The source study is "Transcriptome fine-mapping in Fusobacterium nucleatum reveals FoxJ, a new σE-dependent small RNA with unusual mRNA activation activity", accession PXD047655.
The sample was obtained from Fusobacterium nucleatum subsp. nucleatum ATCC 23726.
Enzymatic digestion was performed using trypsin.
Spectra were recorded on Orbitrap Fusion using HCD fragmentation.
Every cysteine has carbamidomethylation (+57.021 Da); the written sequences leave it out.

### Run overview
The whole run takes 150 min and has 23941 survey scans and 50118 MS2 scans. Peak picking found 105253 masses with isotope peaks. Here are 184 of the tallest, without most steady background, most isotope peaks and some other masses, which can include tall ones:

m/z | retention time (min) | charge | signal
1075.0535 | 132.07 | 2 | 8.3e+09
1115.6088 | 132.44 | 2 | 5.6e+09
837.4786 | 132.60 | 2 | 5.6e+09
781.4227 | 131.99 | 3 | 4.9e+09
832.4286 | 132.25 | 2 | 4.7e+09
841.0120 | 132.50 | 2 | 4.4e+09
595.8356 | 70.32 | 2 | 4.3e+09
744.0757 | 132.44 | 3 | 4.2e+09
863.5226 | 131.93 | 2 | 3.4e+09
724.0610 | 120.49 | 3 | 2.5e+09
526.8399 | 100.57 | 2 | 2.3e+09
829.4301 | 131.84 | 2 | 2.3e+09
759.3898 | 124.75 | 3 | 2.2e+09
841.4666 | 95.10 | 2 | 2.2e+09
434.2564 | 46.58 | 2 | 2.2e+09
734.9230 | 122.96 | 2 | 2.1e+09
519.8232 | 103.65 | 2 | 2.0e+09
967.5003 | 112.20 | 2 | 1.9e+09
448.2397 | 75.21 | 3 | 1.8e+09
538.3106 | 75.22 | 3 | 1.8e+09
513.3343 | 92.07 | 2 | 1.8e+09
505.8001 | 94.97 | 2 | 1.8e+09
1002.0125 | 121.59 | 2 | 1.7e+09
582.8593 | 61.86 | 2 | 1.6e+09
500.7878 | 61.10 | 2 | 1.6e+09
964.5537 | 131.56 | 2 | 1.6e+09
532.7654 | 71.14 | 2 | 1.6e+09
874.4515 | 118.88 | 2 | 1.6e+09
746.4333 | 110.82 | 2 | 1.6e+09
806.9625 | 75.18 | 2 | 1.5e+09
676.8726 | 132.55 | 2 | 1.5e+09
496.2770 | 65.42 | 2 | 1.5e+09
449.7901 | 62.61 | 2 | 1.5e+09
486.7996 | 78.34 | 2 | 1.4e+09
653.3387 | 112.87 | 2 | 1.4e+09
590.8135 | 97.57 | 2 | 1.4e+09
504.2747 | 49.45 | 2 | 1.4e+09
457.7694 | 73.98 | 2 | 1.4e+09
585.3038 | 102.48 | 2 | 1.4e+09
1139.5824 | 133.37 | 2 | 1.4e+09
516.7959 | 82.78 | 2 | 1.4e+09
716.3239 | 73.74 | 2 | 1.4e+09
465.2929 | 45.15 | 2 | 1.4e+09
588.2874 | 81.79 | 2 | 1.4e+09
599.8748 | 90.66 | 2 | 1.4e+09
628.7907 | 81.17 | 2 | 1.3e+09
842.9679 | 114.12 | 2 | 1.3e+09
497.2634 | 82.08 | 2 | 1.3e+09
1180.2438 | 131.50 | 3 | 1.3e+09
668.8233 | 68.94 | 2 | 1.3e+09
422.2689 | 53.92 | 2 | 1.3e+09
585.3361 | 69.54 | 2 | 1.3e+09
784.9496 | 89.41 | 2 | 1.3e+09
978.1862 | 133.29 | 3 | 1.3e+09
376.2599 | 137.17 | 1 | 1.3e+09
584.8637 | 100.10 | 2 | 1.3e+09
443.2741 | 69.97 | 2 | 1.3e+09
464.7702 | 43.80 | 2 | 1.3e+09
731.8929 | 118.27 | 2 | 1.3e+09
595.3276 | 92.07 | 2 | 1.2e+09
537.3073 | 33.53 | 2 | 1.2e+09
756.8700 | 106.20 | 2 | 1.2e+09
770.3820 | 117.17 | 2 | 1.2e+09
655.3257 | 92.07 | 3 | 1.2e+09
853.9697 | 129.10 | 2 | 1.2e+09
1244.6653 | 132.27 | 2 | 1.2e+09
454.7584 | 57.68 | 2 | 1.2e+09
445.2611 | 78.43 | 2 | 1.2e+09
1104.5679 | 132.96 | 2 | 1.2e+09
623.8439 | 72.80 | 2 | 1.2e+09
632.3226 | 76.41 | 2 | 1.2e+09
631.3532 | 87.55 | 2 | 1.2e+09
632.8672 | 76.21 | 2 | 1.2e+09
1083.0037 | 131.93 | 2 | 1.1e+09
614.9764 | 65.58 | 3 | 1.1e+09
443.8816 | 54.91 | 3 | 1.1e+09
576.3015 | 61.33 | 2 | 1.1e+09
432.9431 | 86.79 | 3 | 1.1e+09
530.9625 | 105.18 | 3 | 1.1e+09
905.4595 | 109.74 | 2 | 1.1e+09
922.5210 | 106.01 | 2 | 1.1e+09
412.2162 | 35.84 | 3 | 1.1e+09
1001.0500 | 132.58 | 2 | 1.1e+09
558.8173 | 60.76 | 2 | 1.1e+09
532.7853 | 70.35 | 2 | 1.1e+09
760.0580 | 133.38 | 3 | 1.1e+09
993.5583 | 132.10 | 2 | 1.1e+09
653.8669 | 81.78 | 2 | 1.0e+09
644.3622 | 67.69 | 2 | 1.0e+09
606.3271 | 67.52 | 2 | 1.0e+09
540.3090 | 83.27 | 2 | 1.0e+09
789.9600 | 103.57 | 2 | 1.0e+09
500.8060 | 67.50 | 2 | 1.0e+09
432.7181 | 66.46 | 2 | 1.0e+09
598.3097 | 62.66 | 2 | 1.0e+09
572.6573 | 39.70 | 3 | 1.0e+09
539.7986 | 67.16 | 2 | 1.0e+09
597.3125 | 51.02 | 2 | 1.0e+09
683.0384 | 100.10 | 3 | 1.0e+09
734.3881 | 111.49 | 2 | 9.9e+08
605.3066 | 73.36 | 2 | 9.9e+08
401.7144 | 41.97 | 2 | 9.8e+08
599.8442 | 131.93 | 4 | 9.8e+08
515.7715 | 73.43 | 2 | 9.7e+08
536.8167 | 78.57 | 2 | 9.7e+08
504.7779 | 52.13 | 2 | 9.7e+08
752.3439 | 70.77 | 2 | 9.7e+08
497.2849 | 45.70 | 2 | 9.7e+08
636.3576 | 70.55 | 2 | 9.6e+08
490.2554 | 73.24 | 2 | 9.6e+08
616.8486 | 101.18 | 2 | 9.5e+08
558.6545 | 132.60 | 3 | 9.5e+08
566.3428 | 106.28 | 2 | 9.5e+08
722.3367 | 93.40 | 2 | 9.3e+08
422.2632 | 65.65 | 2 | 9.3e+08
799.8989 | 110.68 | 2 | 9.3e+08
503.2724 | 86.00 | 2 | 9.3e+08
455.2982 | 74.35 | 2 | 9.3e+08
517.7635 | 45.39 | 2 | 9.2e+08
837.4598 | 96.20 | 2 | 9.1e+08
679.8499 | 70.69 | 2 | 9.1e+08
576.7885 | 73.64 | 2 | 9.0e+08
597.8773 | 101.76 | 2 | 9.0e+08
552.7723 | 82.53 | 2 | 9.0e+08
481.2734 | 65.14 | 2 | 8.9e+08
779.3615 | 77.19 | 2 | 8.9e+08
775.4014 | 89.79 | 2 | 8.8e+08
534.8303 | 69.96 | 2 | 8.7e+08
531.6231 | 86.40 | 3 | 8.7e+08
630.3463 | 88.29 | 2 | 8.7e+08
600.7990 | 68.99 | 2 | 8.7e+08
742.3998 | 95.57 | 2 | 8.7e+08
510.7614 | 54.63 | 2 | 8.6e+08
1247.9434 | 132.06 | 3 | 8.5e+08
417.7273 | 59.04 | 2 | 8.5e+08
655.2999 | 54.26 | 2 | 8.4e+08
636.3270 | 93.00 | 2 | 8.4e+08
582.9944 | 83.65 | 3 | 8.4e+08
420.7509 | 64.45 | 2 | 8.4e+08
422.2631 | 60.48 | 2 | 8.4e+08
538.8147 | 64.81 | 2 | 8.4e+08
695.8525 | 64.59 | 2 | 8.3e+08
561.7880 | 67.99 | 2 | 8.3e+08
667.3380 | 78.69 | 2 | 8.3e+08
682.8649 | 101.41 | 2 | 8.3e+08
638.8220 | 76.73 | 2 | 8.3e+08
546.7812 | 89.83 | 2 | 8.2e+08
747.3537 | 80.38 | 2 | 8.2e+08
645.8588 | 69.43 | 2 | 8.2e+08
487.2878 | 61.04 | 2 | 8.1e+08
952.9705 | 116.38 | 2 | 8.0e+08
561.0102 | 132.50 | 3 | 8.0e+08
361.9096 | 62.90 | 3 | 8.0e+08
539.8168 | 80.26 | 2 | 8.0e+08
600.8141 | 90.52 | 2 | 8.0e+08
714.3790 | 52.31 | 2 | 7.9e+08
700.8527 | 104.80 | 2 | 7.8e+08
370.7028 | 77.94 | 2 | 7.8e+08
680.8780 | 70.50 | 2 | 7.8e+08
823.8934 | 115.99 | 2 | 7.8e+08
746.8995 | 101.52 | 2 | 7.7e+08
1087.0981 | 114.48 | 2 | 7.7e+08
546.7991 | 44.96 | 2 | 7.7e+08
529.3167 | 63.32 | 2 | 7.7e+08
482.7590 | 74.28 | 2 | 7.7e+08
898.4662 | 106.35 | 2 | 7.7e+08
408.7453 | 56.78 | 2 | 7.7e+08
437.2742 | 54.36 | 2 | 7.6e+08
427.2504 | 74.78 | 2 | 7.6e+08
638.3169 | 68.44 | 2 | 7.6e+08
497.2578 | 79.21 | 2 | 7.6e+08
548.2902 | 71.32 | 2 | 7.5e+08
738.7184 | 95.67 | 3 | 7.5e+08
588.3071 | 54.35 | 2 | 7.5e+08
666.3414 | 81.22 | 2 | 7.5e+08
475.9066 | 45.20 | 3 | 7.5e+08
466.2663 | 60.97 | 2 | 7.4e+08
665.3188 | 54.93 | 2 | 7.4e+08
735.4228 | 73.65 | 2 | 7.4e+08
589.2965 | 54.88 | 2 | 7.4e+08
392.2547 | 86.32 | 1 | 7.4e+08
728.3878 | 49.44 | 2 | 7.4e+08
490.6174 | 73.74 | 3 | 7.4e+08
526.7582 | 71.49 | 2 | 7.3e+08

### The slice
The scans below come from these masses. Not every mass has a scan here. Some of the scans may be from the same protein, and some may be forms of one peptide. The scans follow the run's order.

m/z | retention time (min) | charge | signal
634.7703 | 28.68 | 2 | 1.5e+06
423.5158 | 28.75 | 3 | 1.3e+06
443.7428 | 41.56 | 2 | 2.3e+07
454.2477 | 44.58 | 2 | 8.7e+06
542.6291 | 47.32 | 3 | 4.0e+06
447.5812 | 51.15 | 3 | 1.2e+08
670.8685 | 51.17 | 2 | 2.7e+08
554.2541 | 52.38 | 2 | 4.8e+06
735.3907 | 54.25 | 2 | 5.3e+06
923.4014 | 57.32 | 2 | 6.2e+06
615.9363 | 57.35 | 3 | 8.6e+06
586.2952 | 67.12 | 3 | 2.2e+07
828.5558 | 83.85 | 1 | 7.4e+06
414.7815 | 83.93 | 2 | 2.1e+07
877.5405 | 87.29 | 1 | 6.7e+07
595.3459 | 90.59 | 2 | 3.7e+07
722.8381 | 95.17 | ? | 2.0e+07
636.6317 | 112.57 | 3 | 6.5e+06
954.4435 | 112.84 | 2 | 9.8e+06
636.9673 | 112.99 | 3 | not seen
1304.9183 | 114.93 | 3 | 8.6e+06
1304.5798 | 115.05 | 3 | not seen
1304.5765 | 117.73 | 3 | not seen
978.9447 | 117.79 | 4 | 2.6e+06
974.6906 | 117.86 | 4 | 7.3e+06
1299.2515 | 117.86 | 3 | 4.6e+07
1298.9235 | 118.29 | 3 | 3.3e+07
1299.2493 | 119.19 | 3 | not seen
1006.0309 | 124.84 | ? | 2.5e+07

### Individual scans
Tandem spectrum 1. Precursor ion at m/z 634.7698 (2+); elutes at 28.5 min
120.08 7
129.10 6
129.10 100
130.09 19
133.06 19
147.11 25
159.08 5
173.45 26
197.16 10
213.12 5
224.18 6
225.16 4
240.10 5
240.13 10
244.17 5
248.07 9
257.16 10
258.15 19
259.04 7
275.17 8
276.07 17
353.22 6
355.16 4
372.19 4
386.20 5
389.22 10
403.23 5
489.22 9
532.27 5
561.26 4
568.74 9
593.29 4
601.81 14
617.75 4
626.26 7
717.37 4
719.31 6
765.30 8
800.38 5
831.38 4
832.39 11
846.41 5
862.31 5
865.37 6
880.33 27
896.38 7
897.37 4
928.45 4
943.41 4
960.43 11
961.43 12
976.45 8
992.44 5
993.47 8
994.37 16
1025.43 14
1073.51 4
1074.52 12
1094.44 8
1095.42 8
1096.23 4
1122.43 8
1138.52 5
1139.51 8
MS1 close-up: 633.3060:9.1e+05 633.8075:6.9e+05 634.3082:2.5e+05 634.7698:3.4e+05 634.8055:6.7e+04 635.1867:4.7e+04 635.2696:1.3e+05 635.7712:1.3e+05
Sequence: DCFERGDNQK
Est. probability: 0.99
Annotation:
129.10 → y1-H2O
880.33 → b7
147.11 → y1
130.09 → y1-NH3
258.15 → y2-NH3
276.07 → b2
994.37 → b8
389.22 → y3
257.16 → y2-H2O
568.74 → y9-NH3(2+)
248.07 → a2
1122.43 → b9
976.45 → y8-NH3
993.47 → y8
1094.44 → a9
765.30 → b6
275.17 → y2
120.08 → imm(F)
626.26 → prec-NH3(2+)
846.41 → y7
862.31 → b7-H2O
372.19 → y3-NH3
717.37 → y6
561.26 → y5

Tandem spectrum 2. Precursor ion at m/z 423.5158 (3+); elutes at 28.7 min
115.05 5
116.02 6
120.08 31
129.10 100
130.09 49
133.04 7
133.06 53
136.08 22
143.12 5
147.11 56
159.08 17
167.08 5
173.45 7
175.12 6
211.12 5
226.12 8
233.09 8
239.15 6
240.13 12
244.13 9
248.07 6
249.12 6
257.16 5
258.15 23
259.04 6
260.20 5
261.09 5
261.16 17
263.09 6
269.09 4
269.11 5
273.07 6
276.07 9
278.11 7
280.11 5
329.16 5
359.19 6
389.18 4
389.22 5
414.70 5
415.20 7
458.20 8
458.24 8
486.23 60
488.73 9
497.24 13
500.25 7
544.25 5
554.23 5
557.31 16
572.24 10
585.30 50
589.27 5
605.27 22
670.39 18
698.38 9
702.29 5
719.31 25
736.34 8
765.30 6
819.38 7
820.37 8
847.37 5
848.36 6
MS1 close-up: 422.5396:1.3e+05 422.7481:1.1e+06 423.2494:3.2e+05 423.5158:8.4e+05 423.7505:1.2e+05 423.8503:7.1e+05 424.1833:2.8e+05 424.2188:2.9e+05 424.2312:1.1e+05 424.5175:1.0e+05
The same neutral mass as scan 1, in a different charge state and at about the same time. The peaks in common include that scan's b2, b6, y1 and y3.
Sequence: DCFERGDNQK
Est. probability: 0.99
Annotation:
129.10 → y1-H2O
486.23 → y4-H2O
147.11 → y1
130.09 → y1-NH3
120.08 → imm(F)
258.15 → y2-NH3
497.24 → y8(2+)
276.07 → b2
488.73 → y8-NH3(2+)
458.20 → ERGD internal
415.20 → y7-NH3(2+)
133.04 → imm(C(cam))
765.30 → b6
359.19 → y6(2+)
248.07 → a2
414.70 → y7-H2O(2+)
257.16 → y2-H2O
329.16 → RGD internal
389.22 → y3

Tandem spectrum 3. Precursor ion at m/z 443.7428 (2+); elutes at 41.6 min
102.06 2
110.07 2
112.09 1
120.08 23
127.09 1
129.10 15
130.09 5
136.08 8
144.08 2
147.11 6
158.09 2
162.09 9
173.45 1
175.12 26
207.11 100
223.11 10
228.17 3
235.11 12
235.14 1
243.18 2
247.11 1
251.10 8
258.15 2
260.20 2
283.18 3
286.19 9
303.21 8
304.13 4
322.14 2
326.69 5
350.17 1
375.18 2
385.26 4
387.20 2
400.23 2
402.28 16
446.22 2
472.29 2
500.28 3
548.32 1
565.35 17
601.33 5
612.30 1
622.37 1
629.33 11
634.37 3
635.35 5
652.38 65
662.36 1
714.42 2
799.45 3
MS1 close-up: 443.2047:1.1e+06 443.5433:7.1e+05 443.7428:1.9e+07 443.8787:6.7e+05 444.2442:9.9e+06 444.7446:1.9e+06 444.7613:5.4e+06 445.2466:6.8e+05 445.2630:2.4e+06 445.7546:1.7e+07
Sequence: SFSYVKR
Est. probability: 0.99
Annotation:
207.11 → a2
652.38 → y5
175.12 → y1
120.08 → imm(F)
565.35 → y4
402.28 → y3
235.11 → b2
223.11 → SY-CO internal
286.19 → y2-NH3
136.08 → imm(Y)
251.10 → SY internal
303.21 → y2
326.69 → y5(2+)
635.35 → y5-NH3
385.26 → y3-NH3
304.13 → b3-H2O
283.18 → y4(2+)
228.17 → VK internal
634.37 → y5-H2O
799.45 → y6
322.14 → b3
400.23 → y6(2+)
158.09 → y1-NH3
548.32 → y4-NH3
112.09 → imm(R-NH3)
350.17 → SYV internal

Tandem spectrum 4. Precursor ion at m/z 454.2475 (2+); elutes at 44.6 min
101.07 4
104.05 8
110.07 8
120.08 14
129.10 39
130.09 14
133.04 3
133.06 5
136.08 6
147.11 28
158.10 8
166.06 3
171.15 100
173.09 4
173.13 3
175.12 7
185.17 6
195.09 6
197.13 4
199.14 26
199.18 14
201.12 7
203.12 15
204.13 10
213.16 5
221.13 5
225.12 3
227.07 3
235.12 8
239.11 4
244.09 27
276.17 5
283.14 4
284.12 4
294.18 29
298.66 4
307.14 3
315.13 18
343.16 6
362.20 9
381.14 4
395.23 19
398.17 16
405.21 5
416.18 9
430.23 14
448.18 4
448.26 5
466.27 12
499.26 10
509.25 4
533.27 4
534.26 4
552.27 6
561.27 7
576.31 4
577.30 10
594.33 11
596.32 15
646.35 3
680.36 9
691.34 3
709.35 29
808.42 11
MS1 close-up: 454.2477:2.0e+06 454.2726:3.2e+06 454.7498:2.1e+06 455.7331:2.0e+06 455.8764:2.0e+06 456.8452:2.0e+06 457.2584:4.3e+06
Sequence: VVDQATFK
Est. probability: 0.99
Annotation:
171.15 → a2
129.10 → y1-H2O
294.18 → y2
709.35 → y6
147.11 → y1
244.09 → DQ internal
199.14 → b2
395.23 → y3
315.13 → DQA internal
130.09 → y1-NH3
120.08 → imm(F)
466.27 → y4
808.42 → y7
594.33 → y5
577.30 → y5-NH3
416.18 → DQAT internal
343.16 → VDQ internal
276.17 → y2-H2O
448.26 → y4-H2O
101.07 → imm(Q)
576.31 → y5-H2O
173.09 → AT internal
225.12 → y4-NH3(2+)
691.34 → y6-H2O

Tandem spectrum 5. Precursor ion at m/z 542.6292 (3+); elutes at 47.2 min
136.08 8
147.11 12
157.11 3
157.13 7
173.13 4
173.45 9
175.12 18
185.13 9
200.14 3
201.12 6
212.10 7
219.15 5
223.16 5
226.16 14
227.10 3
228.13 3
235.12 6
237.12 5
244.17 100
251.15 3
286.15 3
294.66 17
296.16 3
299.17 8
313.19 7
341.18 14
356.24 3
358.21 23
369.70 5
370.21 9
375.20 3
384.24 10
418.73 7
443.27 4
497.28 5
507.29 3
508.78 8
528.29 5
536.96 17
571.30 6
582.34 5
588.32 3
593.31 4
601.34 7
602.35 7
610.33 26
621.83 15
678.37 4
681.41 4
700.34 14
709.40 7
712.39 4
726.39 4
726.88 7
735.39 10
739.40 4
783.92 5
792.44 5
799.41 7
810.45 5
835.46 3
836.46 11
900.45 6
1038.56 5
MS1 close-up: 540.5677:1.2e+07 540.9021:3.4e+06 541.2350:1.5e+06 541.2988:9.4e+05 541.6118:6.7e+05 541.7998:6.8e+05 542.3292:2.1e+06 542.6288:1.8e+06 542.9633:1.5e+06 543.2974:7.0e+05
Sequence: RNIPEVTVEQRER
Est. probability: 0.99
Annotation:
610.33 → b5
175.12 → y1
294.66 → y4(2+)
536.96 → prec-NH3(3+)
621.83 → y10(2+)
700.34 → y5-NH3
735.39 → y12(2+)
384.24 → b3
508.78 → y8(2+)
726.88 → y12-NH3(2+)
709.40 → b6
799.41 → y6-NH3
900.45 → y7-NH3
571.30 → y4-NH3
810.45 → b7
792.44 → b7-H2O
582.34 → a5
1038.56 → b9
678.37 → y11(2+)
726.39 → b12(2+)
593.31 → b5-NH3
681.41 → a6
356.24 → a3
157.11 → y1-H2O
588.32 → y4
286.15 → y2-H2O

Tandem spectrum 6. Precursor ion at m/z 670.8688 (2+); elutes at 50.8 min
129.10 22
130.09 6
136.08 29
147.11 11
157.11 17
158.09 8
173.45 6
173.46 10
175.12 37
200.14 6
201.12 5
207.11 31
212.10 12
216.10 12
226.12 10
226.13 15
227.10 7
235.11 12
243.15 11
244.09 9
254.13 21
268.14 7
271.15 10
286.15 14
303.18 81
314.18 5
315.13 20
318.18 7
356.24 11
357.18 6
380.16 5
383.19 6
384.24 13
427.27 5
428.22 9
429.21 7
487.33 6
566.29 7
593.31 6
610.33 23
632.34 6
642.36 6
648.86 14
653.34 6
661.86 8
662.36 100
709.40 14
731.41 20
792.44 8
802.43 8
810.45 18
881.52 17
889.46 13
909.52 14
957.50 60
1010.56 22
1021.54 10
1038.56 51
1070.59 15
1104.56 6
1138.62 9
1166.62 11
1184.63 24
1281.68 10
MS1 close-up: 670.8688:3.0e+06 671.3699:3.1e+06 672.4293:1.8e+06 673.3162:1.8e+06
Compared with scan 5, this peptide measures about 285.14 Da lighter. The peaks in common include scan 5's b3, b5, b6, b7, b9 and y1. Shifted by that mass: scan 5's y4 to 303.18 (y2 here).
Sequence: RNIPEVTVEQR
Est. probability: 0.99
Annotation:
662.36 → prec-NH3(2+)
303.18 → y2
957.50 → y8
1038.56 → b9
175.12 → y1
1184.63 → y10
610.33 → b5
1010.56 → a9
254.13 → b2-NH3
731.41 → y6
810.45 → b7
157.11 → y1-H2O
881.52 → a8
1070.59 → y9
709.40 → b6
909.52 → b8
286.15 → y2-NH3
384.24 → b3
356.24 → a3
1166.62 → b10
1021.54 → b9-NH3
271.15 → b2
1138.62 → a10
158.09 → y1-NH3
792.44 → b7-H2O
661.86 → prec-H2O(2+)
227.10 → PE internal
632.34 → y5
593.31 → b5-NH3
357.18 → VEQ internal
201.12 → VT internal

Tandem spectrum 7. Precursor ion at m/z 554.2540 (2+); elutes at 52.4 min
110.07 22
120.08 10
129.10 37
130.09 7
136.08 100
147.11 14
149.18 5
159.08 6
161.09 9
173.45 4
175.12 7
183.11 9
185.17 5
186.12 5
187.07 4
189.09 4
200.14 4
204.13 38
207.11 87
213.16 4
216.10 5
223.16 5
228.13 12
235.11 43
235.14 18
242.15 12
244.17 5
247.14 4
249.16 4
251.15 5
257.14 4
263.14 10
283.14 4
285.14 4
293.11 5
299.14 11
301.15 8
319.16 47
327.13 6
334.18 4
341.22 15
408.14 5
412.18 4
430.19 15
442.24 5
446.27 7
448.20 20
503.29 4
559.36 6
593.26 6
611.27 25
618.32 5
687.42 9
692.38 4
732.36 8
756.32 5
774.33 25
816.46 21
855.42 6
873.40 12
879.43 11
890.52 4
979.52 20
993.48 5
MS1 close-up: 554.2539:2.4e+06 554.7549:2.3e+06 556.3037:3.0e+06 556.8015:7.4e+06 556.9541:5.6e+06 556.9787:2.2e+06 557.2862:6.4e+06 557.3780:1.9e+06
Sequence: AYVYYEN[Deamidated]GK
Est. probability: 0.99
Annotation:
136.08 → imm(Y)
207.11 → a2
319.16 → y3
235.11 → b2
204.13 → y2
129.10 → y1-H2O
774.33 → y6
611.27 → y5
448.20 → y4
235.14 → YV-CO internal
430.19 → y4-H2O
147.11 → y1
873.40 → y7
299.14 → YY-CO internal
263.14 → YV internal
301.15 → y3-H2O
130.09 → y1-NH3
327.13 → YY internal
593.26 → y5-H2O
293.11 → YE internal
756.32 → y6-H2O
408.14 → YEN[Deamidated] internal
186.12 → y2-H2O
334.18 → b3

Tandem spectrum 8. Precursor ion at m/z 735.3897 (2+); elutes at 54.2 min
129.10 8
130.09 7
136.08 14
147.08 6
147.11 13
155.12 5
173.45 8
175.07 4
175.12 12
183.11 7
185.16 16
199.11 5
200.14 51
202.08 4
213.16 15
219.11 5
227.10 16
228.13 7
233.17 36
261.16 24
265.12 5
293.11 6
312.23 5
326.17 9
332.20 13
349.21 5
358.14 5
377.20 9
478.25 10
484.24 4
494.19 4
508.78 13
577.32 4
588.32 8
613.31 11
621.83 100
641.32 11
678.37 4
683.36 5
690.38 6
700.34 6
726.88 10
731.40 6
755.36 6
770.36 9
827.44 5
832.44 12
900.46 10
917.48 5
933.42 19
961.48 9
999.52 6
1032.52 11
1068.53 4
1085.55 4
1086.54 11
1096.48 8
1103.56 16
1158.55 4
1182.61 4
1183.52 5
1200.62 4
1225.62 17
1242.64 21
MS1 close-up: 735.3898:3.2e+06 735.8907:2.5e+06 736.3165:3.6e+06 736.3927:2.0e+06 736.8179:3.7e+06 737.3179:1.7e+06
Relative to scan 5, this peptide measures about 156.10 Da lighter. Recurring here: scan 5's y1, y4, y8(2+), y10(2+) and y11(2+). Shifted by that mass: that scan's b3 to 228.13 (b2 here).
Sequence: NIPEVTVEQRER
Est. probability: 0.95
Annotation:
621.83 → y10(2+)
200.14 → a2
1242.64 → y10
1225.62 → y10-NH3
508.78 → y8(2+)
175.12 → y1
613.31 → y10-NH3(2+)
726.88 → prec-NH3(2+)
900.46 → y7-NH3
326.17 → PEV internal
588.32 → y4
228.13 → b2
999.52 → y8-NH3
700.34 → y5-NH3
917.48 → y7
678.37 → y11(2+)
Likely co-fragmented peptide: SSNSYYEYTTEK (2+, m/z 736.32): y1 147.11, b2 175.07, y3 377.20, y4 478.25, y5 641.32, y6 770.36, y7 933.42, y8 1096.48, y9 1183.52

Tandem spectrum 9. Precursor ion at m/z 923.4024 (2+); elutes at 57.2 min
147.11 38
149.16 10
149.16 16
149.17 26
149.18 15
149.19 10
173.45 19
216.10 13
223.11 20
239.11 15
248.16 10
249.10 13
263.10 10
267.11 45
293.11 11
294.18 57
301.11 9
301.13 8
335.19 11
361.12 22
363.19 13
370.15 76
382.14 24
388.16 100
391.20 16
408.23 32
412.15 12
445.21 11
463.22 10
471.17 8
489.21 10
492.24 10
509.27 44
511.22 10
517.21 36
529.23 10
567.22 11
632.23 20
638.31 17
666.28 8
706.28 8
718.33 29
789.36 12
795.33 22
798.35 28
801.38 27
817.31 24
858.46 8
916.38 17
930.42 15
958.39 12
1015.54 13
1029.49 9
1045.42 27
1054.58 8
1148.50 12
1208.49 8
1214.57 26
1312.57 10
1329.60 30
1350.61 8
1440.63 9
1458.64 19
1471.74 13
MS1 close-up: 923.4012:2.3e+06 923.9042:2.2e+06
Sequence: SYHEN[Deamidated]GQVEYETNFK
Est. probability: 0.99
Annotation:
388.16 → b3
370.15 → b3-H2O
294.18 → y2
267.11 → HE internal
509.27 → y4
147.11 → y1
517.21 → b4
408.23 → y3
1329.60 → y11
798.35 → y13(2+)
801.38 → y6
1045.42 → b9
1214.57 → y10
382.14 → HEN[Deamidated] internal
817.31 → b7
223.11 → a2
632.23 → b5
1458.64 → y12
638.31 → y5
916.38 → b8
391.20 → y3-NH3
239.11 → HE-CO internal
930.42 → y7
249.10 → HE-H2O internal
216.10 → TN internal
293.11 → EY internal
489.21 → a4
492.24 → y4-NH3
1312.57 → y11-NH3
1029.49 → y8
301.11 → N[Deamidated]GQ internal
1440.63 → y12-H2O
1208.49 → b10
301.13 → YH internal

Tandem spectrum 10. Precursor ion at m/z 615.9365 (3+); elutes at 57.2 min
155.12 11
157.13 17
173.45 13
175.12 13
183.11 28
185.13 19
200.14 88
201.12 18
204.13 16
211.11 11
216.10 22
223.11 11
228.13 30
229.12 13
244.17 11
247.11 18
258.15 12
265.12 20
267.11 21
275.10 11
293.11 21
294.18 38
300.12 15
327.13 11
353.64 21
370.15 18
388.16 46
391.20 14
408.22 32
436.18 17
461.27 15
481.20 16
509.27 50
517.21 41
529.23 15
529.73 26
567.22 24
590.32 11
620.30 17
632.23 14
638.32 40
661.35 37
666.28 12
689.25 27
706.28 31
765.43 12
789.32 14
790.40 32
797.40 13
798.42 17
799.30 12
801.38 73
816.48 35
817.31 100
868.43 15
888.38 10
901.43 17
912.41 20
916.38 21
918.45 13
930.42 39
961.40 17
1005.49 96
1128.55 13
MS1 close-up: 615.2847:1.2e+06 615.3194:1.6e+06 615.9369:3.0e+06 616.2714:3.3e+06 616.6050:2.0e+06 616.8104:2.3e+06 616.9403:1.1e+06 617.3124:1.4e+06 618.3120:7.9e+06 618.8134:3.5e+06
The same neutral mass as scan 9, at another charge and at about the same time. The peaks in common include scan 9's b7, b8, y2, y3, y4, y5, y6 and y7.
Sequence: SYHEN[Deamidated]GQVEYETNFK
Est. probability: 0.99
Annotation:
817.31 → b7
801.38 → y6
509.27 → y4
388.16 → b3
517.21 → b4
638.32 → y5
930.42 → y7
294.18 → y2
408.22 → y3
689.25 → b6
916.38 → b8
912.41 → y7-H2O
370.15 → b3-H2O
620.30 → y5-H2O
632.23 → b5
391.20 → y3-NH3
789.32 → a7
799.30 → b7-H2O
223.11 → a2
888.38 → a8

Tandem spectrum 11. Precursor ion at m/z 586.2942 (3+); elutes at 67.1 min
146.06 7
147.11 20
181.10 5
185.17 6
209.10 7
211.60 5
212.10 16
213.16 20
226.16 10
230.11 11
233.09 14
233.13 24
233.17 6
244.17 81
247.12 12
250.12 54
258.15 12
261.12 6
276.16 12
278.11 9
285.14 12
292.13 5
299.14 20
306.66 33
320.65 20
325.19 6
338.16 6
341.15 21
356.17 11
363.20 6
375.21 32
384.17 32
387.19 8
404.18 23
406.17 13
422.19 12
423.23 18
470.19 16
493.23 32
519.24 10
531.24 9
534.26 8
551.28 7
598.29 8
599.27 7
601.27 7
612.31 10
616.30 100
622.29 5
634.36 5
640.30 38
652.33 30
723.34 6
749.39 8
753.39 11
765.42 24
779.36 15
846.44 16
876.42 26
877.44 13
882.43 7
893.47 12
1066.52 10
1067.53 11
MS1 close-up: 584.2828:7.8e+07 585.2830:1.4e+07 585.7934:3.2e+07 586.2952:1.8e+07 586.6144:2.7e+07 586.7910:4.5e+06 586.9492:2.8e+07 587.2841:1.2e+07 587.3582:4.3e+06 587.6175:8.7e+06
Sequence: HFHAFLEPYPNKEK
Est. probability: 0.90
Annotation:
640.30 → b5
493.23 → b4
404.18 → b3-H2O
320.65 → b5(2+)
147.11 → y1
285.14 → b2
247.12 → b4(2+)
258.15 → y2-H2O
276.16 → y2
422.19 → b3
753.39 → b6
356.17 → FHA internal
612.31 → a5
882.43 → b7
622.29 → b5-H2O
211.60 → b3(2+)

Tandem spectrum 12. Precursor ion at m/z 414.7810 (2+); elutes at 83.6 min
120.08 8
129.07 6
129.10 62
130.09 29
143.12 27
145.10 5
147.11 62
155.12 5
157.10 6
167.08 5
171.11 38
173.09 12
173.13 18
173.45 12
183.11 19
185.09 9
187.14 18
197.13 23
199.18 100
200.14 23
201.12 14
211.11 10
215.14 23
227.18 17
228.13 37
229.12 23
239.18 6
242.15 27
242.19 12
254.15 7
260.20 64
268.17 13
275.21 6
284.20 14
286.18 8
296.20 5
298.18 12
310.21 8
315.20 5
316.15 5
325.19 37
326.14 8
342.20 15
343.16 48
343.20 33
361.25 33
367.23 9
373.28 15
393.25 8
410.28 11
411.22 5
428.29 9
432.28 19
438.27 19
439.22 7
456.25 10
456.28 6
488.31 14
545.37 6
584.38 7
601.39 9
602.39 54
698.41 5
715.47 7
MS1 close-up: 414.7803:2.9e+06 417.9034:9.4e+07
Sequence: LLGLATLK
Est. probability: 0.99
Annotation:
199.18 → a2
260.20 → y2
147.11 → y1
129.10 → y1-H2O
602.39 → y6
343.20 → GLAT internal
361.25 → y3
130.09 → y1-NH3
242.15 → GLA internal
432.28 → y4
227.18 → b2
284.20 → b3
268.17 → LAT-H2O internal
242.19 → y2-H2O
286.18 → LAT internal
584.38 → y6-H2O
715.47 → y7
545.37 → y5

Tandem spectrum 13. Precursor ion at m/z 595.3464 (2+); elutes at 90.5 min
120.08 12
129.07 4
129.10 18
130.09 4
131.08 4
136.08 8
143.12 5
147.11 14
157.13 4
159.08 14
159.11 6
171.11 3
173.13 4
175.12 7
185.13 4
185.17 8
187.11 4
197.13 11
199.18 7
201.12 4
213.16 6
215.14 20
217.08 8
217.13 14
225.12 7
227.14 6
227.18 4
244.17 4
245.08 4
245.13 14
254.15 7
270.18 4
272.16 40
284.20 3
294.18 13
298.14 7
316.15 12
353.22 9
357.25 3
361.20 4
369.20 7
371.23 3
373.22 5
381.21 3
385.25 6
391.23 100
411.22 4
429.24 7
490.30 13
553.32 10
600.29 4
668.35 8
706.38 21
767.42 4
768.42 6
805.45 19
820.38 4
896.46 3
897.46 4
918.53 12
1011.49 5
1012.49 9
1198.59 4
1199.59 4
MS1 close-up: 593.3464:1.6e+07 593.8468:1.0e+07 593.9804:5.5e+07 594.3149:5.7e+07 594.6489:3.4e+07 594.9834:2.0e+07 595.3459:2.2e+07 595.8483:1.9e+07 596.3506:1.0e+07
Sequence: TGILVSEVPFK
Est. probability: 0.99
Annotation:
391.23 → y3
272.16 → b3
706.38 → y6
805.45 → y7
129.10 → y1-H2O
159.08 → b2
217.13 → PF-CO internal
245.13 → PF internal
147.11 → y1
490.30 → y4
294.18 → y2
918.53 → y8
120.08 → imm(F)
316.15 → VSE internal
197.13 → VP internal
185.17 → LV-CO internal
217.08 → SE internal
298.14 → VSE-H2O internal
254.15 → b3-H2O
199.18 → IL-CO internal
429.24 → LVSE internal
213.16 → LV internal
159.11 → VS-CO internal
385.25 → b4
373.22 → y3-H2O
143.12 → GI-CO internal
130.09 → y1-NH3
187.11 → VS internal
131.08 → a2
227.18 → IL internal
244.17 → a3
171.11 → GI internal
357.25 → a4
284.20 → GIL internal

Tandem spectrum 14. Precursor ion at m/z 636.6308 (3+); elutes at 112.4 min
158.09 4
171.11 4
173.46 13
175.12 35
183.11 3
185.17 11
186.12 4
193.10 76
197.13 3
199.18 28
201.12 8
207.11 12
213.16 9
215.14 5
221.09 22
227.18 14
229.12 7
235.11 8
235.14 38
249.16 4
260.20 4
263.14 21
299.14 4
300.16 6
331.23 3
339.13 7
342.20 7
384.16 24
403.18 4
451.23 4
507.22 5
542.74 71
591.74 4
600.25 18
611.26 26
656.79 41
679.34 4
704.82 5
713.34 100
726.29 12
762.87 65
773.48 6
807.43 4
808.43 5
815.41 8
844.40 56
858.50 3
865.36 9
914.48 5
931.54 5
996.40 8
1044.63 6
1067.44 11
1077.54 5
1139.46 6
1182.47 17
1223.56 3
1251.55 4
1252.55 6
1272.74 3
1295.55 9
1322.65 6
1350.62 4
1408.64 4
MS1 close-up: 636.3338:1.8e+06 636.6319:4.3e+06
Sequence: GYYVLLDAMRDCFER
Est. probability: 0.99
Annotation:
713.34 → y11(2+)
193.10 → a2
542.74 → y8(2+)
762.87 → y12(2+)
844.40 → y13(2+)
656.79 → y10(2+)
235.14 → YV-CO internal
175.12 → y1
199.18 → LL-CO internal
611.26 → y4
384.16 → b3
221.09 → b2
263.14 → YV internal
600.25 → y9(2+)
1182.47 → y9-NH3
227.18 → LL internal
726.29 → y5
1067.44 → y8-NH3
185.17 → VL-CO internal
865.36 → y6-NH3
1295.55 → y10-NH3
213.16 → VL internal
996.40 → y7-NH3
201.12 → LD-CO internal
229.12 → LD internal
342.20 → LLD internal
300.16 → LDA internal
704.82 → y11-NH3(2+)
507.22 → y7(2+)
1408.64 → y11-NH3
451.23 → y3
591.74 → y9-NH3(2+)
158.09 → y1-NH3

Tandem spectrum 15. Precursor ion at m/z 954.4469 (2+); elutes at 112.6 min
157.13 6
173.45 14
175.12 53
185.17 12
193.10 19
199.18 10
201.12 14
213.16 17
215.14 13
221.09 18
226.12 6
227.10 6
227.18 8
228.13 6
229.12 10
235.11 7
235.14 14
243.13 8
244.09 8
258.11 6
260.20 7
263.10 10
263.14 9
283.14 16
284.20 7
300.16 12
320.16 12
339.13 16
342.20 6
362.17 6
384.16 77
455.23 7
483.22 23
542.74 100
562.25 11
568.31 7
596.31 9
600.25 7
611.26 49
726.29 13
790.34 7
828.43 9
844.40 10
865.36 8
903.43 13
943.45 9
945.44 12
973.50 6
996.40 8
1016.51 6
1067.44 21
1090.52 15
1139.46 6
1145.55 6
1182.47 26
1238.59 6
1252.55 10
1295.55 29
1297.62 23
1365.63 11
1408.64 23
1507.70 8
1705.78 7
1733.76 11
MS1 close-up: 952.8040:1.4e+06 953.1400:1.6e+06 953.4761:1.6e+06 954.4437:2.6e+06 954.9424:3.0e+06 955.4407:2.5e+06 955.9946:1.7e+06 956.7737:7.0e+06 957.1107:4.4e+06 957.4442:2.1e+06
The same neutral mass as scan 14, at another charge and at about the same time. The peaks in common include scan 14's b2, b3, y1, y4, y5, y8(2+), y9(2+) and y13(2+).
Sequence: GYYVLLDAMRDCFER
Est. probability: 0.99
Annotation:
542.74 → y8(2+)
384.16 → b3
175.12 → y1
611.26 → y4
1295.55 → y10-NH3
1182.47 → y9-NH3
1408.64 → y11-NH3
483.22 → b4
1297.62 → b11
1067.44 → y8-NH3
193.10 → a2
221.09 → b2
213.16 → VL internal
235.14 → YV-CO internal
201.12 → LD-CO internal
726.29 → y5
300.16 → LDA internal
945.44 → prec-H2O(2+)
185.17 → VL-CO internal
1733.76 → b14
229.12 → LD internal
199.18 → LL-CO internal
844.40 → y13(2+)
596.31 → b5
263.14 → YV internal
996.40 → y7-NH3
1507.70 → y12-NH3
227.18 → LL internal
865.36 → y6-NH3
455.23 → a4
600.25 → y9(2+)
568.31 → a5
1705.78 → a14
342.20 → LLD internal

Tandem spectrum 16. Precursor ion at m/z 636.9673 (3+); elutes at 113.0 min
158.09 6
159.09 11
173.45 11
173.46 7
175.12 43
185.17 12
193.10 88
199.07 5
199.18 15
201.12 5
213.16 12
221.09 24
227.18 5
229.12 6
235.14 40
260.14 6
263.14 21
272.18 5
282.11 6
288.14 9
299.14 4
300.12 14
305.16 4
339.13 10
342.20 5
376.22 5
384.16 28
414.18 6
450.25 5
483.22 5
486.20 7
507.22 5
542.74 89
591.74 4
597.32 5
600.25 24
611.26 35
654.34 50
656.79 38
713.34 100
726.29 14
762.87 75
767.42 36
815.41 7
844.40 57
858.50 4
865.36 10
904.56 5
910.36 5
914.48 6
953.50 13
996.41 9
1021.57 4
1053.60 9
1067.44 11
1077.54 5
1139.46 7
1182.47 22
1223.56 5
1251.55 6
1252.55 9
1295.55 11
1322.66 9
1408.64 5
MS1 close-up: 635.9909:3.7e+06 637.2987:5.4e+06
Sequence: GYYVLLDAMRDCFER with an M+1 precursor
Est. probability: 0.99
Annotation:
713.34 → y11(2+)
542.74 → y8(2+)
193.10 → a2
762.87 → y12(2+)
844.40 → y13(2+)
175.12 → y1
235.14 → YV-CO internal
656.79 → y10(2+)
611.26 → y4
384.16 → b3
600.25 → y9(2+)
221.09 → b2
1182.47 → y9-NH3
263.14 → YV internal
199.18 → LL-CO internal
726.29 → y5
185.17 → VL-CO internal
213.16 → VL internal
1295.55 → y10-NH3
1067.44 → y8-NH3
865.36 → y6-NH3
996.41 → y7-NH3
229.12 → LD internal
158.09 → y1-NH3
376.22 → YVL internal
342.20 → LLD internal
227.18 → LL internal
507.22 → y7(2+)
483.22 → b4
1408.64 → y11-NH3
201.12 → LD-CO internal
591.74 → y9-NH3(2+)

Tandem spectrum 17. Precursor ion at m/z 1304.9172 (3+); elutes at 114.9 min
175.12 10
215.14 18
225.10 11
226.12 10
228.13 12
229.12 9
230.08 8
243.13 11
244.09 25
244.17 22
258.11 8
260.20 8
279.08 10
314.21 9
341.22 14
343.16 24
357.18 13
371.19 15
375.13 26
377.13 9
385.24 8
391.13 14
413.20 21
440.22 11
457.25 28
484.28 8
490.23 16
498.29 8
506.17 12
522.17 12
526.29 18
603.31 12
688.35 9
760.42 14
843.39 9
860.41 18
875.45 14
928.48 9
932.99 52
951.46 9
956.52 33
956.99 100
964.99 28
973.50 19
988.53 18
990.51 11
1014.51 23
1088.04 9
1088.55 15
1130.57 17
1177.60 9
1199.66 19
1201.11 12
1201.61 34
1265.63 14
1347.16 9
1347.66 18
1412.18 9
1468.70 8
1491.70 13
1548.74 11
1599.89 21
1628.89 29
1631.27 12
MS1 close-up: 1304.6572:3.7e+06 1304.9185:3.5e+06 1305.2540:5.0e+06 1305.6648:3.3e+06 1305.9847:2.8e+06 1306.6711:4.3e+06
Sequence: MMNEM[Oxidation]YLCEYEGGLFN[Deamidated]GGAAQLERPNAFLMPQGR with an M+1 precursor
Est. probability: 0.90
Annotation:
956.99 → y18(2+)
1201.61 → y23(2+)
457.25 → y4
375.13 → MNE internal
244.09 → EGG internal
1014.51 → y19(2+)
1347.66 → y25(2+)
1130.57 → y10
371.19 → QLE internal
1088.55 → y20(2+) isotope
391.13 → NEM[Oxidation] internal
357.18 → EGGL internal
506.17 → b4
522.17 → MNEM[Oxidation] internal
228.13 → GGL internal
1548.74 → y28(2+)
440.22 → y4-NH3
175.12 → y1
1412.18 → y26(2+)
928.48 → y17(2+)
1088.04 → y20(2+)
377.13 → b3
230.08 → N[Deamidated]GG internal

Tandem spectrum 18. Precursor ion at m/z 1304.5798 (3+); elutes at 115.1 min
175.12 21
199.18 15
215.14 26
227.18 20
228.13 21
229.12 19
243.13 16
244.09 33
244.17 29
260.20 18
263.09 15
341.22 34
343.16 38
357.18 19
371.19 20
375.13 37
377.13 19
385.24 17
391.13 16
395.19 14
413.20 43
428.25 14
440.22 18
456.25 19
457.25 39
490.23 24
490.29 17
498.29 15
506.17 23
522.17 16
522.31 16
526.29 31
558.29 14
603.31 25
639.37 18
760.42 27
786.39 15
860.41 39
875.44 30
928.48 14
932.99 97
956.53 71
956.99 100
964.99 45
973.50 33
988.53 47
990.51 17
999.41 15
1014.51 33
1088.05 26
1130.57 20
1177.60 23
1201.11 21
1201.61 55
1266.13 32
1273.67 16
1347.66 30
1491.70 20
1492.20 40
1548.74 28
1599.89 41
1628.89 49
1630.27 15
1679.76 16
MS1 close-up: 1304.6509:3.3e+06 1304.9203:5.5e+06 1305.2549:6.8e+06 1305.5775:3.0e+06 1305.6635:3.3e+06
Sequence: MMNEM[Oxidation]YLCEYEGGLFN[Deamidated]GGAAQLERPNAFLMPQGR
Est. probability: 0.90
Annotation:
956.99 → y18(2+)
1201.61 → y23(2+)
1492.20 → y27(2+)
457.25 → y4
375.13 → MNE internal
244.09 → EGG internal
1014.51 → y19(2+)
1266.13 → y24(2+)
1347.66 → y25(2+)
1548.74 → y28(2+)
1088.05 → y20(2+)
506.17 → b4
175.12 → y1
228.13 → GGL internal
1130.57 → y10
371.19 → QLE internal
377.13 → b3
357.18 → EGGL internal
440.22 → y4-NH3
522.17 → MNEM[Oxidation] internal
391.13 → NEM[Oxidation] internal
1630.27 → y29(2+)
263.09 → b2
928.48 → y17(2+)

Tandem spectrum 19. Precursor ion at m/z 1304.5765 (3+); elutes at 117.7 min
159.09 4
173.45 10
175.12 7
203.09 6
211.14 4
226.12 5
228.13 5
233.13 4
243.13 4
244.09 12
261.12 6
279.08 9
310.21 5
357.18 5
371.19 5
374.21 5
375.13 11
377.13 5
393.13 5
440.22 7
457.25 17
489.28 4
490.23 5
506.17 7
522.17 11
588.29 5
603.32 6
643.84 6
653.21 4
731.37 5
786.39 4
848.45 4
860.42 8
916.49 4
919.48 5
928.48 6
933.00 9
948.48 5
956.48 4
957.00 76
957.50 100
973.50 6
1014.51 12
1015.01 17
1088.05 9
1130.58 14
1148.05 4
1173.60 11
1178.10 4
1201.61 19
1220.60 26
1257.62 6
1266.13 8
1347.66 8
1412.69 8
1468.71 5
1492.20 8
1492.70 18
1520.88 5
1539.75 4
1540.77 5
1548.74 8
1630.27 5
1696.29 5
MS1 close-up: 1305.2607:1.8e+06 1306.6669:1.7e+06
Same precursor as scan 18, but 3 min later. A modification may sit on another residue here, which would move the fragments between the two sites. Shared peaks include scan 18's y19(2+), y20(2+), y23(2+), y24(2+), y25(2+), y27(2+), y28(2+) and y29(2+).
Sequence: M[Oxidation]MNEMYLCEYEGGLFN[Deamidated]GGAAQLERPNAFLMPQGR
Est. probability: 0.99
Annotation:
957.50 → y18(2+) isotope
957.00 → y18(2+)
1201.61 → y23(2+)
1492.70 → y27(2+) isotope
457.25 → y4
1015.01 → y19(2+) isotope
1130.58 → y10
1014.51 → y19(2+)
244.09 → NE internal
375.13 → MNE internal
522.17 → b4
279.08 → b2
1088.05 → y20(2+)
1347.66 → y25(2+)
1266.13 → y24(2+)
1548.74 → y28(2+)
1492.20 → y27(2+)
506.17 → MNEM internal
440.22 → y4-NH3
175.12 → y1
1257.62 → y24-NH3(2+)
928.48 → y17(2+)
643.84 → y11(2+)
393.13 → b3
226.12 → PQ internal
588.29 → y5
371.19 → QLE internal
919.48 → y8
1630.27 → y29(2+)
948.48 → y18-NH3(2+)
228.13 → GGL internal
357.18 → EGGL internal
653.21 → b5
243.13 → LE internal
848.45 → y7

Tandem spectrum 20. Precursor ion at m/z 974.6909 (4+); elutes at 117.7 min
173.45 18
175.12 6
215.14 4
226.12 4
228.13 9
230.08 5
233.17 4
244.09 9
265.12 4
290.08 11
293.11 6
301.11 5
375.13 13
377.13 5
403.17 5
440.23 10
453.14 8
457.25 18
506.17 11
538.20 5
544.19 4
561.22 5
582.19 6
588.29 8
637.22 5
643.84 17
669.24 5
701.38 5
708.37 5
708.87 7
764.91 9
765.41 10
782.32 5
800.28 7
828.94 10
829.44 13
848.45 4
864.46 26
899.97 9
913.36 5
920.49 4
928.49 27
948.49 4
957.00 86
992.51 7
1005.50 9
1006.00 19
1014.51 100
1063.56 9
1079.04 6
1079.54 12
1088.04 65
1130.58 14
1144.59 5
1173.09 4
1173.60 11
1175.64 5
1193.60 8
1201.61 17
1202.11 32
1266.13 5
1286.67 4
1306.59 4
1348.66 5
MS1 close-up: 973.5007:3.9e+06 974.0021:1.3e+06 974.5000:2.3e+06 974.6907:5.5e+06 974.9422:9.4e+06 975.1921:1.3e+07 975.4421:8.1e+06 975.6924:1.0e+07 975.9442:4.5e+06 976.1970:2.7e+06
Relative to scan 19, this peptide measures about 15.97 Da lighter. The peaks in common include scan 19's y10, y11(2+), y17(2+), y18(2+), y19(2+), y20(2+), y23(2+) and y24(2+).
Sequence: MMNEMYLCEYEGGLFN[Deamidated]GGAAQLERPNAFLMPQGR
Est. probability: 0.99
Annotation:
1014.51 → y19(2+)
957.00 → y18(2+)
1088.04 → y20(2+)
1202.11 → y23(2+) isotope
928.49 → y17(2+)
864.46 → y15(2+)
1006.00 → y19-NH3(2+)
457.25 → y4
1201.61 → y23(2+)
643.84 → y11(2+)
1130.58 → y10
829.44 → y14(2+) isotope
375.13 → MNE internal
1079.54 → y20-NH3(2+)
506.17 → b4
290.08 → CE internal
1173.60 → y22(2+) isotope
765.41 → y13(2+) isotope
828.94 → y14(2+)
440.23 → y4-NH3
1005.50 → y19-H2O(2+)
228.13 → GGL internal
764.91 → y13(2+)
899.97 → y16(2+)
244.09 → NE internal
588.29 → y5
453.14 → CEY internal
800.28 → b6
708.87 → y12(2+) isotope
293.11 → EY internal
1079.04 → y20-H2O(2+)
175.12 → y1
582.19 → CEYE internal
377.13 → b3
637.22 → b5
1266.13 → y24(2+)
701.38 → y6
708.37 → y12(2+)
403.17 → LCE internal
301.11 → N[Deamidated]GGA internal
913.36 → b7
230.08 → N[Deamidated]GG internal
538.20 → NEMY internal
1144.59 → y21(2+)
848.45 → y7
1173.09 → y22(2+)
226.12 → PQ internal
265.12 → EY-CO internal
948.49 → y18-NH3(2+)
1286.67 → y11

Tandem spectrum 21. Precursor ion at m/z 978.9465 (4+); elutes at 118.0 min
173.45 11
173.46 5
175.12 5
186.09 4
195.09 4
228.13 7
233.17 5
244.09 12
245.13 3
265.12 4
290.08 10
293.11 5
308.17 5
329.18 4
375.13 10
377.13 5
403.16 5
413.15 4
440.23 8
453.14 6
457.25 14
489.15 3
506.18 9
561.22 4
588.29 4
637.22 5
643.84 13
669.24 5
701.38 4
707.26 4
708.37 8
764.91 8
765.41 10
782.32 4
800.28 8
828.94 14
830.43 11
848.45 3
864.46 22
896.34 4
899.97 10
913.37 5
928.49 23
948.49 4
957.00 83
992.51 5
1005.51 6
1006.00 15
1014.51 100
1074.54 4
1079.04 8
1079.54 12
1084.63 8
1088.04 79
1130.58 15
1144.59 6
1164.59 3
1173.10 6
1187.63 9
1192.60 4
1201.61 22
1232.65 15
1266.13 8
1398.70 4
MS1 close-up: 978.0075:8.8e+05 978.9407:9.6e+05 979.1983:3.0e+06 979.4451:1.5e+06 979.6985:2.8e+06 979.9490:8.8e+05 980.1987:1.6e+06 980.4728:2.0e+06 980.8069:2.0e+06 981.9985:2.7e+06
Sequence: MMNEM[Oxidation]YLCEYEGGLFN[Deamidated]GGAAQLERPNAFLMPQGR with an M+1 precursor
Est. probability: 0.90
Annotation:
1014.51 → y19(2+)
957.00 → y18(2+)
1088.04 → y20(2+)
928.49 → y17(2+)
864.46 → y15(2+)
1201.61 → y23(2+)
1006.00 → y19-NH3(2+)
1130.58 → y10
457.25 → y4
828.94 → y14(2+)
643.84 → y11(2+)
244.09 → NE internal
1079.54 → y20-NH3(2+)
899.97 → y16(2+)
375.13 → MNE internal
765.41 → y13(2+) isotope
290.08 → CE internal
506.18 → b4
440.23 → y4-NH3
1266.13 → y24(2+)
708.37 → y12(2+)
764.91 → y13(2+)
1079.04 → y20-H2O(2+)
228.13 → GGL internal
1173.10 → y22(2+)
453.14 → CEY internal
1144.59 → y21(2+)
1005.51 → y19-H2O(2+)
175.12 → y1
293.11 → EY internal
403.16 → LCE internal
377.13 → b3
948.49 → y18-NH3(2+)
701.38 → y6
588.29 → y5
1192.60 → y23-H2O(2+)
265.12 → EY-CO internal
186.09 → NA internal
1398.70 → y12-NH3
489.15 → b4-NH3
848.45 → y7
1164.59 → y22-NH3(2+)

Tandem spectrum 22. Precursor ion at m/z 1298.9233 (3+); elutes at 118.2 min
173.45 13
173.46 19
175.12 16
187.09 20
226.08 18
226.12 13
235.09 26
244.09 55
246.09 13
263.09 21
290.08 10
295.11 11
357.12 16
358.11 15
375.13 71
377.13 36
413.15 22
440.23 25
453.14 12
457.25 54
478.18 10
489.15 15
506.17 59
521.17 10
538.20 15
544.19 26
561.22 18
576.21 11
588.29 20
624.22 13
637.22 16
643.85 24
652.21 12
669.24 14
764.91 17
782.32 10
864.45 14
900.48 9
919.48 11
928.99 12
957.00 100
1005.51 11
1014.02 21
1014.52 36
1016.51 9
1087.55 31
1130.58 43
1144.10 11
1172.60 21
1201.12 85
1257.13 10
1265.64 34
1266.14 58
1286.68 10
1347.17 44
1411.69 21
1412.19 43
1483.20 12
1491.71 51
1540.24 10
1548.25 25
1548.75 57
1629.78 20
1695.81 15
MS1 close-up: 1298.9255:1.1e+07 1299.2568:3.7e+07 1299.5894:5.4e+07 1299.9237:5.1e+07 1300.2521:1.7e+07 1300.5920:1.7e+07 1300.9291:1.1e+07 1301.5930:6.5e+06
Relative to scan 20, this peptide measures about 0.99 Da lighter. Recurring here: scan 20's y4, y5, y10, y11, y11(2+), y13(2+), y15(2+) and y18(2+). Shifted by that mass, divided by the ion's charge: scan 20's y19(2+) to 1014.02, y20(2+) to 1087.55, y21(2+) to 1144.10, y22(2+) to 1172.60, y23(2+) to 1201.12.
Sequence: MMNEMYLCEYEGGLFNGGAAQLERPNAFLMPQGR
Est. probability: 0.99
Annotation:
957.00 → y18(2+)
1201.12 → y23(2+)
375.13 → MNE internal
506.17 → b4
1266.14 → y24(2+) isotope
1548.75 → y28(2+) isotope
244.09 → NE internal
457.25 → y4
1491.71 → y27(2+)
1347.17 → y25(2+)
1130.58 → y10
1412.19 → y26(2+) isotope
1014.52 → y19(2+) isotope
377.13 → b3
1265.64 → y24(2+)
1087.55 → y20(2+)
235.09 → a2
1548.25 → y28(2+)
440.23 → y4-NH3
643.85 → y11(2+)
1172.60 → y22(2+)
1014.02 → y19(2+)
1411.69 → y26(2+)
263.09 → b2
1629.78 → y29(2+)
588.29 → y5
226.08 → NE-H2O internal
764.91 → y13(2+)
357.12 → MNE-H2O internal
175.12 → y1
637.22 → b5
538.20 → NEMY internal
489.15 → b4-NH3
864.45 → y15(2+)
246.09 → MN internal
226.12 → PQ internal
1483.20 → y27-NH3(2+)
453.14 → CEY internal
295.11 → MY internal
919.48 → y8
1144.10 → y21(2+)
1005.51 → y19-NH3(2+)
1257.13 → y24-NH3(2+)
290.08 → CE internal
1286.68 → y11
478.18 → a4
1016.51 → y9-NH3

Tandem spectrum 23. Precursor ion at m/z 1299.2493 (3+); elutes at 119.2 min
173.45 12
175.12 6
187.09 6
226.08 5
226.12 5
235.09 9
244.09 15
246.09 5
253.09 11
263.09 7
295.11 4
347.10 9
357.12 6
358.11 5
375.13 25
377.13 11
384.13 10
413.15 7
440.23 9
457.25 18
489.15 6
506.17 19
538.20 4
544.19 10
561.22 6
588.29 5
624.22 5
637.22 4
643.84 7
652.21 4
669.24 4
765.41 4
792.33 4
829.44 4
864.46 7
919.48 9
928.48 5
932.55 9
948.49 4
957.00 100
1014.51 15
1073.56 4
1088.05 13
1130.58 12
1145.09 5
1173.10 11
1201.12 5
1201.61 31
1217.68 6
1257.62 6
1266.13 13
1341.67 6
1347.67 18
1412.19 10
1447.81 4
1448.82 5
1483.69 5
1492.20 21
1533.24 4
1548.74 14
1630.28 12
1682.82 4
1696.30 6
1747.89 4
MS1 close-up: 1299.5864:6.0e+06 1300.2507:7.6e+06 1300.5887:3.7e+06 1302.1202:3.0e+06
Same neutral mass as scan 20, in a different charge state. The peaks in common include scan 20's y15(2+), y17(2+), y18(2+), y19(2+), y20(2+), y22(2+), y23(2+) and y24(2+).
Sequence: MMNEMYLCEYEGGLFN[Deamidated]GGAAQLERPNAFLMPQGR
Est. probability: 0.99
Annotation:
957.00 → y18(2+)
1201.61 → y23(2+)
375.13 → MNE internal
1492.20 → y27(2+)
506.17 → b4
457.25 → y4
1347.67 → y25(2+)
244.09 → NE internal
1014.51 → y19(2+)
1548.74 → y28(2+)
1266.13 → y24(2+)
1088.05 → y20(2+)
1130.58 → y10
1630.28 → y29(2+)
1173.10 → y22(2+)
377.13 → b3
1412.19 → y26(2+)
919.48 → y8
440.23 → y4-NH3
235.09 → a2
643.84 → y11(2+)
263.09 → b2
864.46 → y15(2+)
489.15 → b4-NH3
175.12 → y1
1257.62 → y24-NH3(2+)
357.12 → MNE-H2O internal
588.29 → y5
1483.69 → y27-NH3(2+)
226.12 → PQ internal
226.08 → NE-H2O internal
246.09 → MN internal
928.48 → y17(2+)
295.11 → MY internal
637.22 → b5
538.20 → NEMY internal
948.49 → y18-NH3(2+)

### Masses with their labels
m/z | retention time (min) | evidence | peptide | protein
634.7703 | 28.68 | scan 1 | DCFERGDNQK | tnaA
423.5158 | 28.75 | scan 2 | DCFERGDNQK | tnaA
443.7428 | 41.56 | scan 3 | SFSYVKR | tnaA
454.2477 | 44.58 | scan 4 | VVDQATFK | MORN repeat protein (D5RE51)
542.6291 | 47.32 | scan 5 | RNIPEVTVEQRER | tnaA
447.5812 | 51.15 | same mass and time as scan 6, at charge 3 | RNIPEVTVEQR | tnaA
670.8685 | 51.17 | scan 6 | RNIPEVTVEQR | tnaA
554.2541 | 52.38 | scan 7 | AYVYYEN[Deamidated]GK | MORN repeat protein (D5RE51)
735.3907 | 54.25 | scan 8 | NIPEVTVEQRER | tnaA
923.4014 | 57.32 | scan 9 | SYHEN[Deamidated]GQVEYETNFK | MORN repeat protein (D5RE51)
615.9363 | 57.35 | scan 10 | SYHEN[Deamidated]GQVEYETNFK | MORN repeat protein (D5RE51)
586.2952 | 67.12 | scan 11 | HFHAFLEPYPNKEK | a variant or close relative of tnaA
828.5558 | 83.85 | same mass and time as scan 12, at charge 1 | LLGLATLK | MORN repeat protein (D5RE51)
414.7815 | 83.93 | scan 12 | LLGLATLK | MORN repeat protein (D5RE51)
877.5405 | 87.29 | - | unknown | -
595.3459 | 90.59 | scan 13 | TGILVSEVPFK | MORN repeat protein (D5RE51)
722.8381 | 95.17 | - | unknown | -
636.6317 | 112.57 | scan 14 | GYYVLLDAMRDCFER | tnaA
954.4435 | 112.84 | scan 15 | GYYVLLDAMRDCFER | tnaA
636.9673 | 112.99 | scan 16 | GYYVLLDAMRDCFER with an M+1 precursor | tnaA
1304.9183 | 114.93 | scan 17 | MMNEM[Oxidation]YLCEYEGGLFN[Deamidated]GGAAQLERPNAFLMPQGR with an M+1 precursor | tnaA
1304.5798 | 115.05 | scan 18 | MMNEM[Oxidation]YLCEYEGGLFN[Deamidated]GGAAQLERPNAFLMPQGR | tnaA
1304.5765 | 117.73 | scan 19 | M[Oxidation]MNEMYLCEYEGGLFN[Deamidated]GGAAQLERPNAFLMPQGR | tnaA
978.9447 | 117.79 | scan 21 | MMNEM[Oxidation]YLCEYEGGLFN[Deamidated]GGAAQLERPNAFLMPQGR with an M+1 precursor | tnaA
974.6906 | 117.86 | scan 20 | MMNEMYLCEYEGGLFN[Deamidated]GGAAQLERPNAFLMPQGR | tnaA
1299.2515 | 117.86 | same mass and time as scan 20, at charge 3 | MMNEMYLCEYEGGLFN[Deamidated]GGAAQLERPNAFLMPQGR | tnaA
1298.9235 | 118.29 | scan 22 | MMNEMYLCEYEGGLFNGGAAQLERPNAFLMPQGR | tnaA
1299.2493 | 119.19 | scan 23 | MMNEMYLCEYEGGLFN[Deamidated]GGAAQLERPNAFLMPQGR | tnaA
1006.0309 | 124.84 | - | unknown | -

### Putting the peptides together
- Scans 1, 2, 3, 5, 6, 8, 11, 14, 15, 16, 17, 18, 19, 20, 21, 22 and 23: 8 peptides of Beta-eliminating lyase (tnaA, D5RF17) or of its close relatives.
- Scans 4, 7, 9, 10, 12 and 13: 5 peptides of MORN repeat protein (HMPREF0397_1486, D5RE51). These scans cover residues 59-66, 74-82, 100-114, 128-138 and 228-235 of its 241 residues.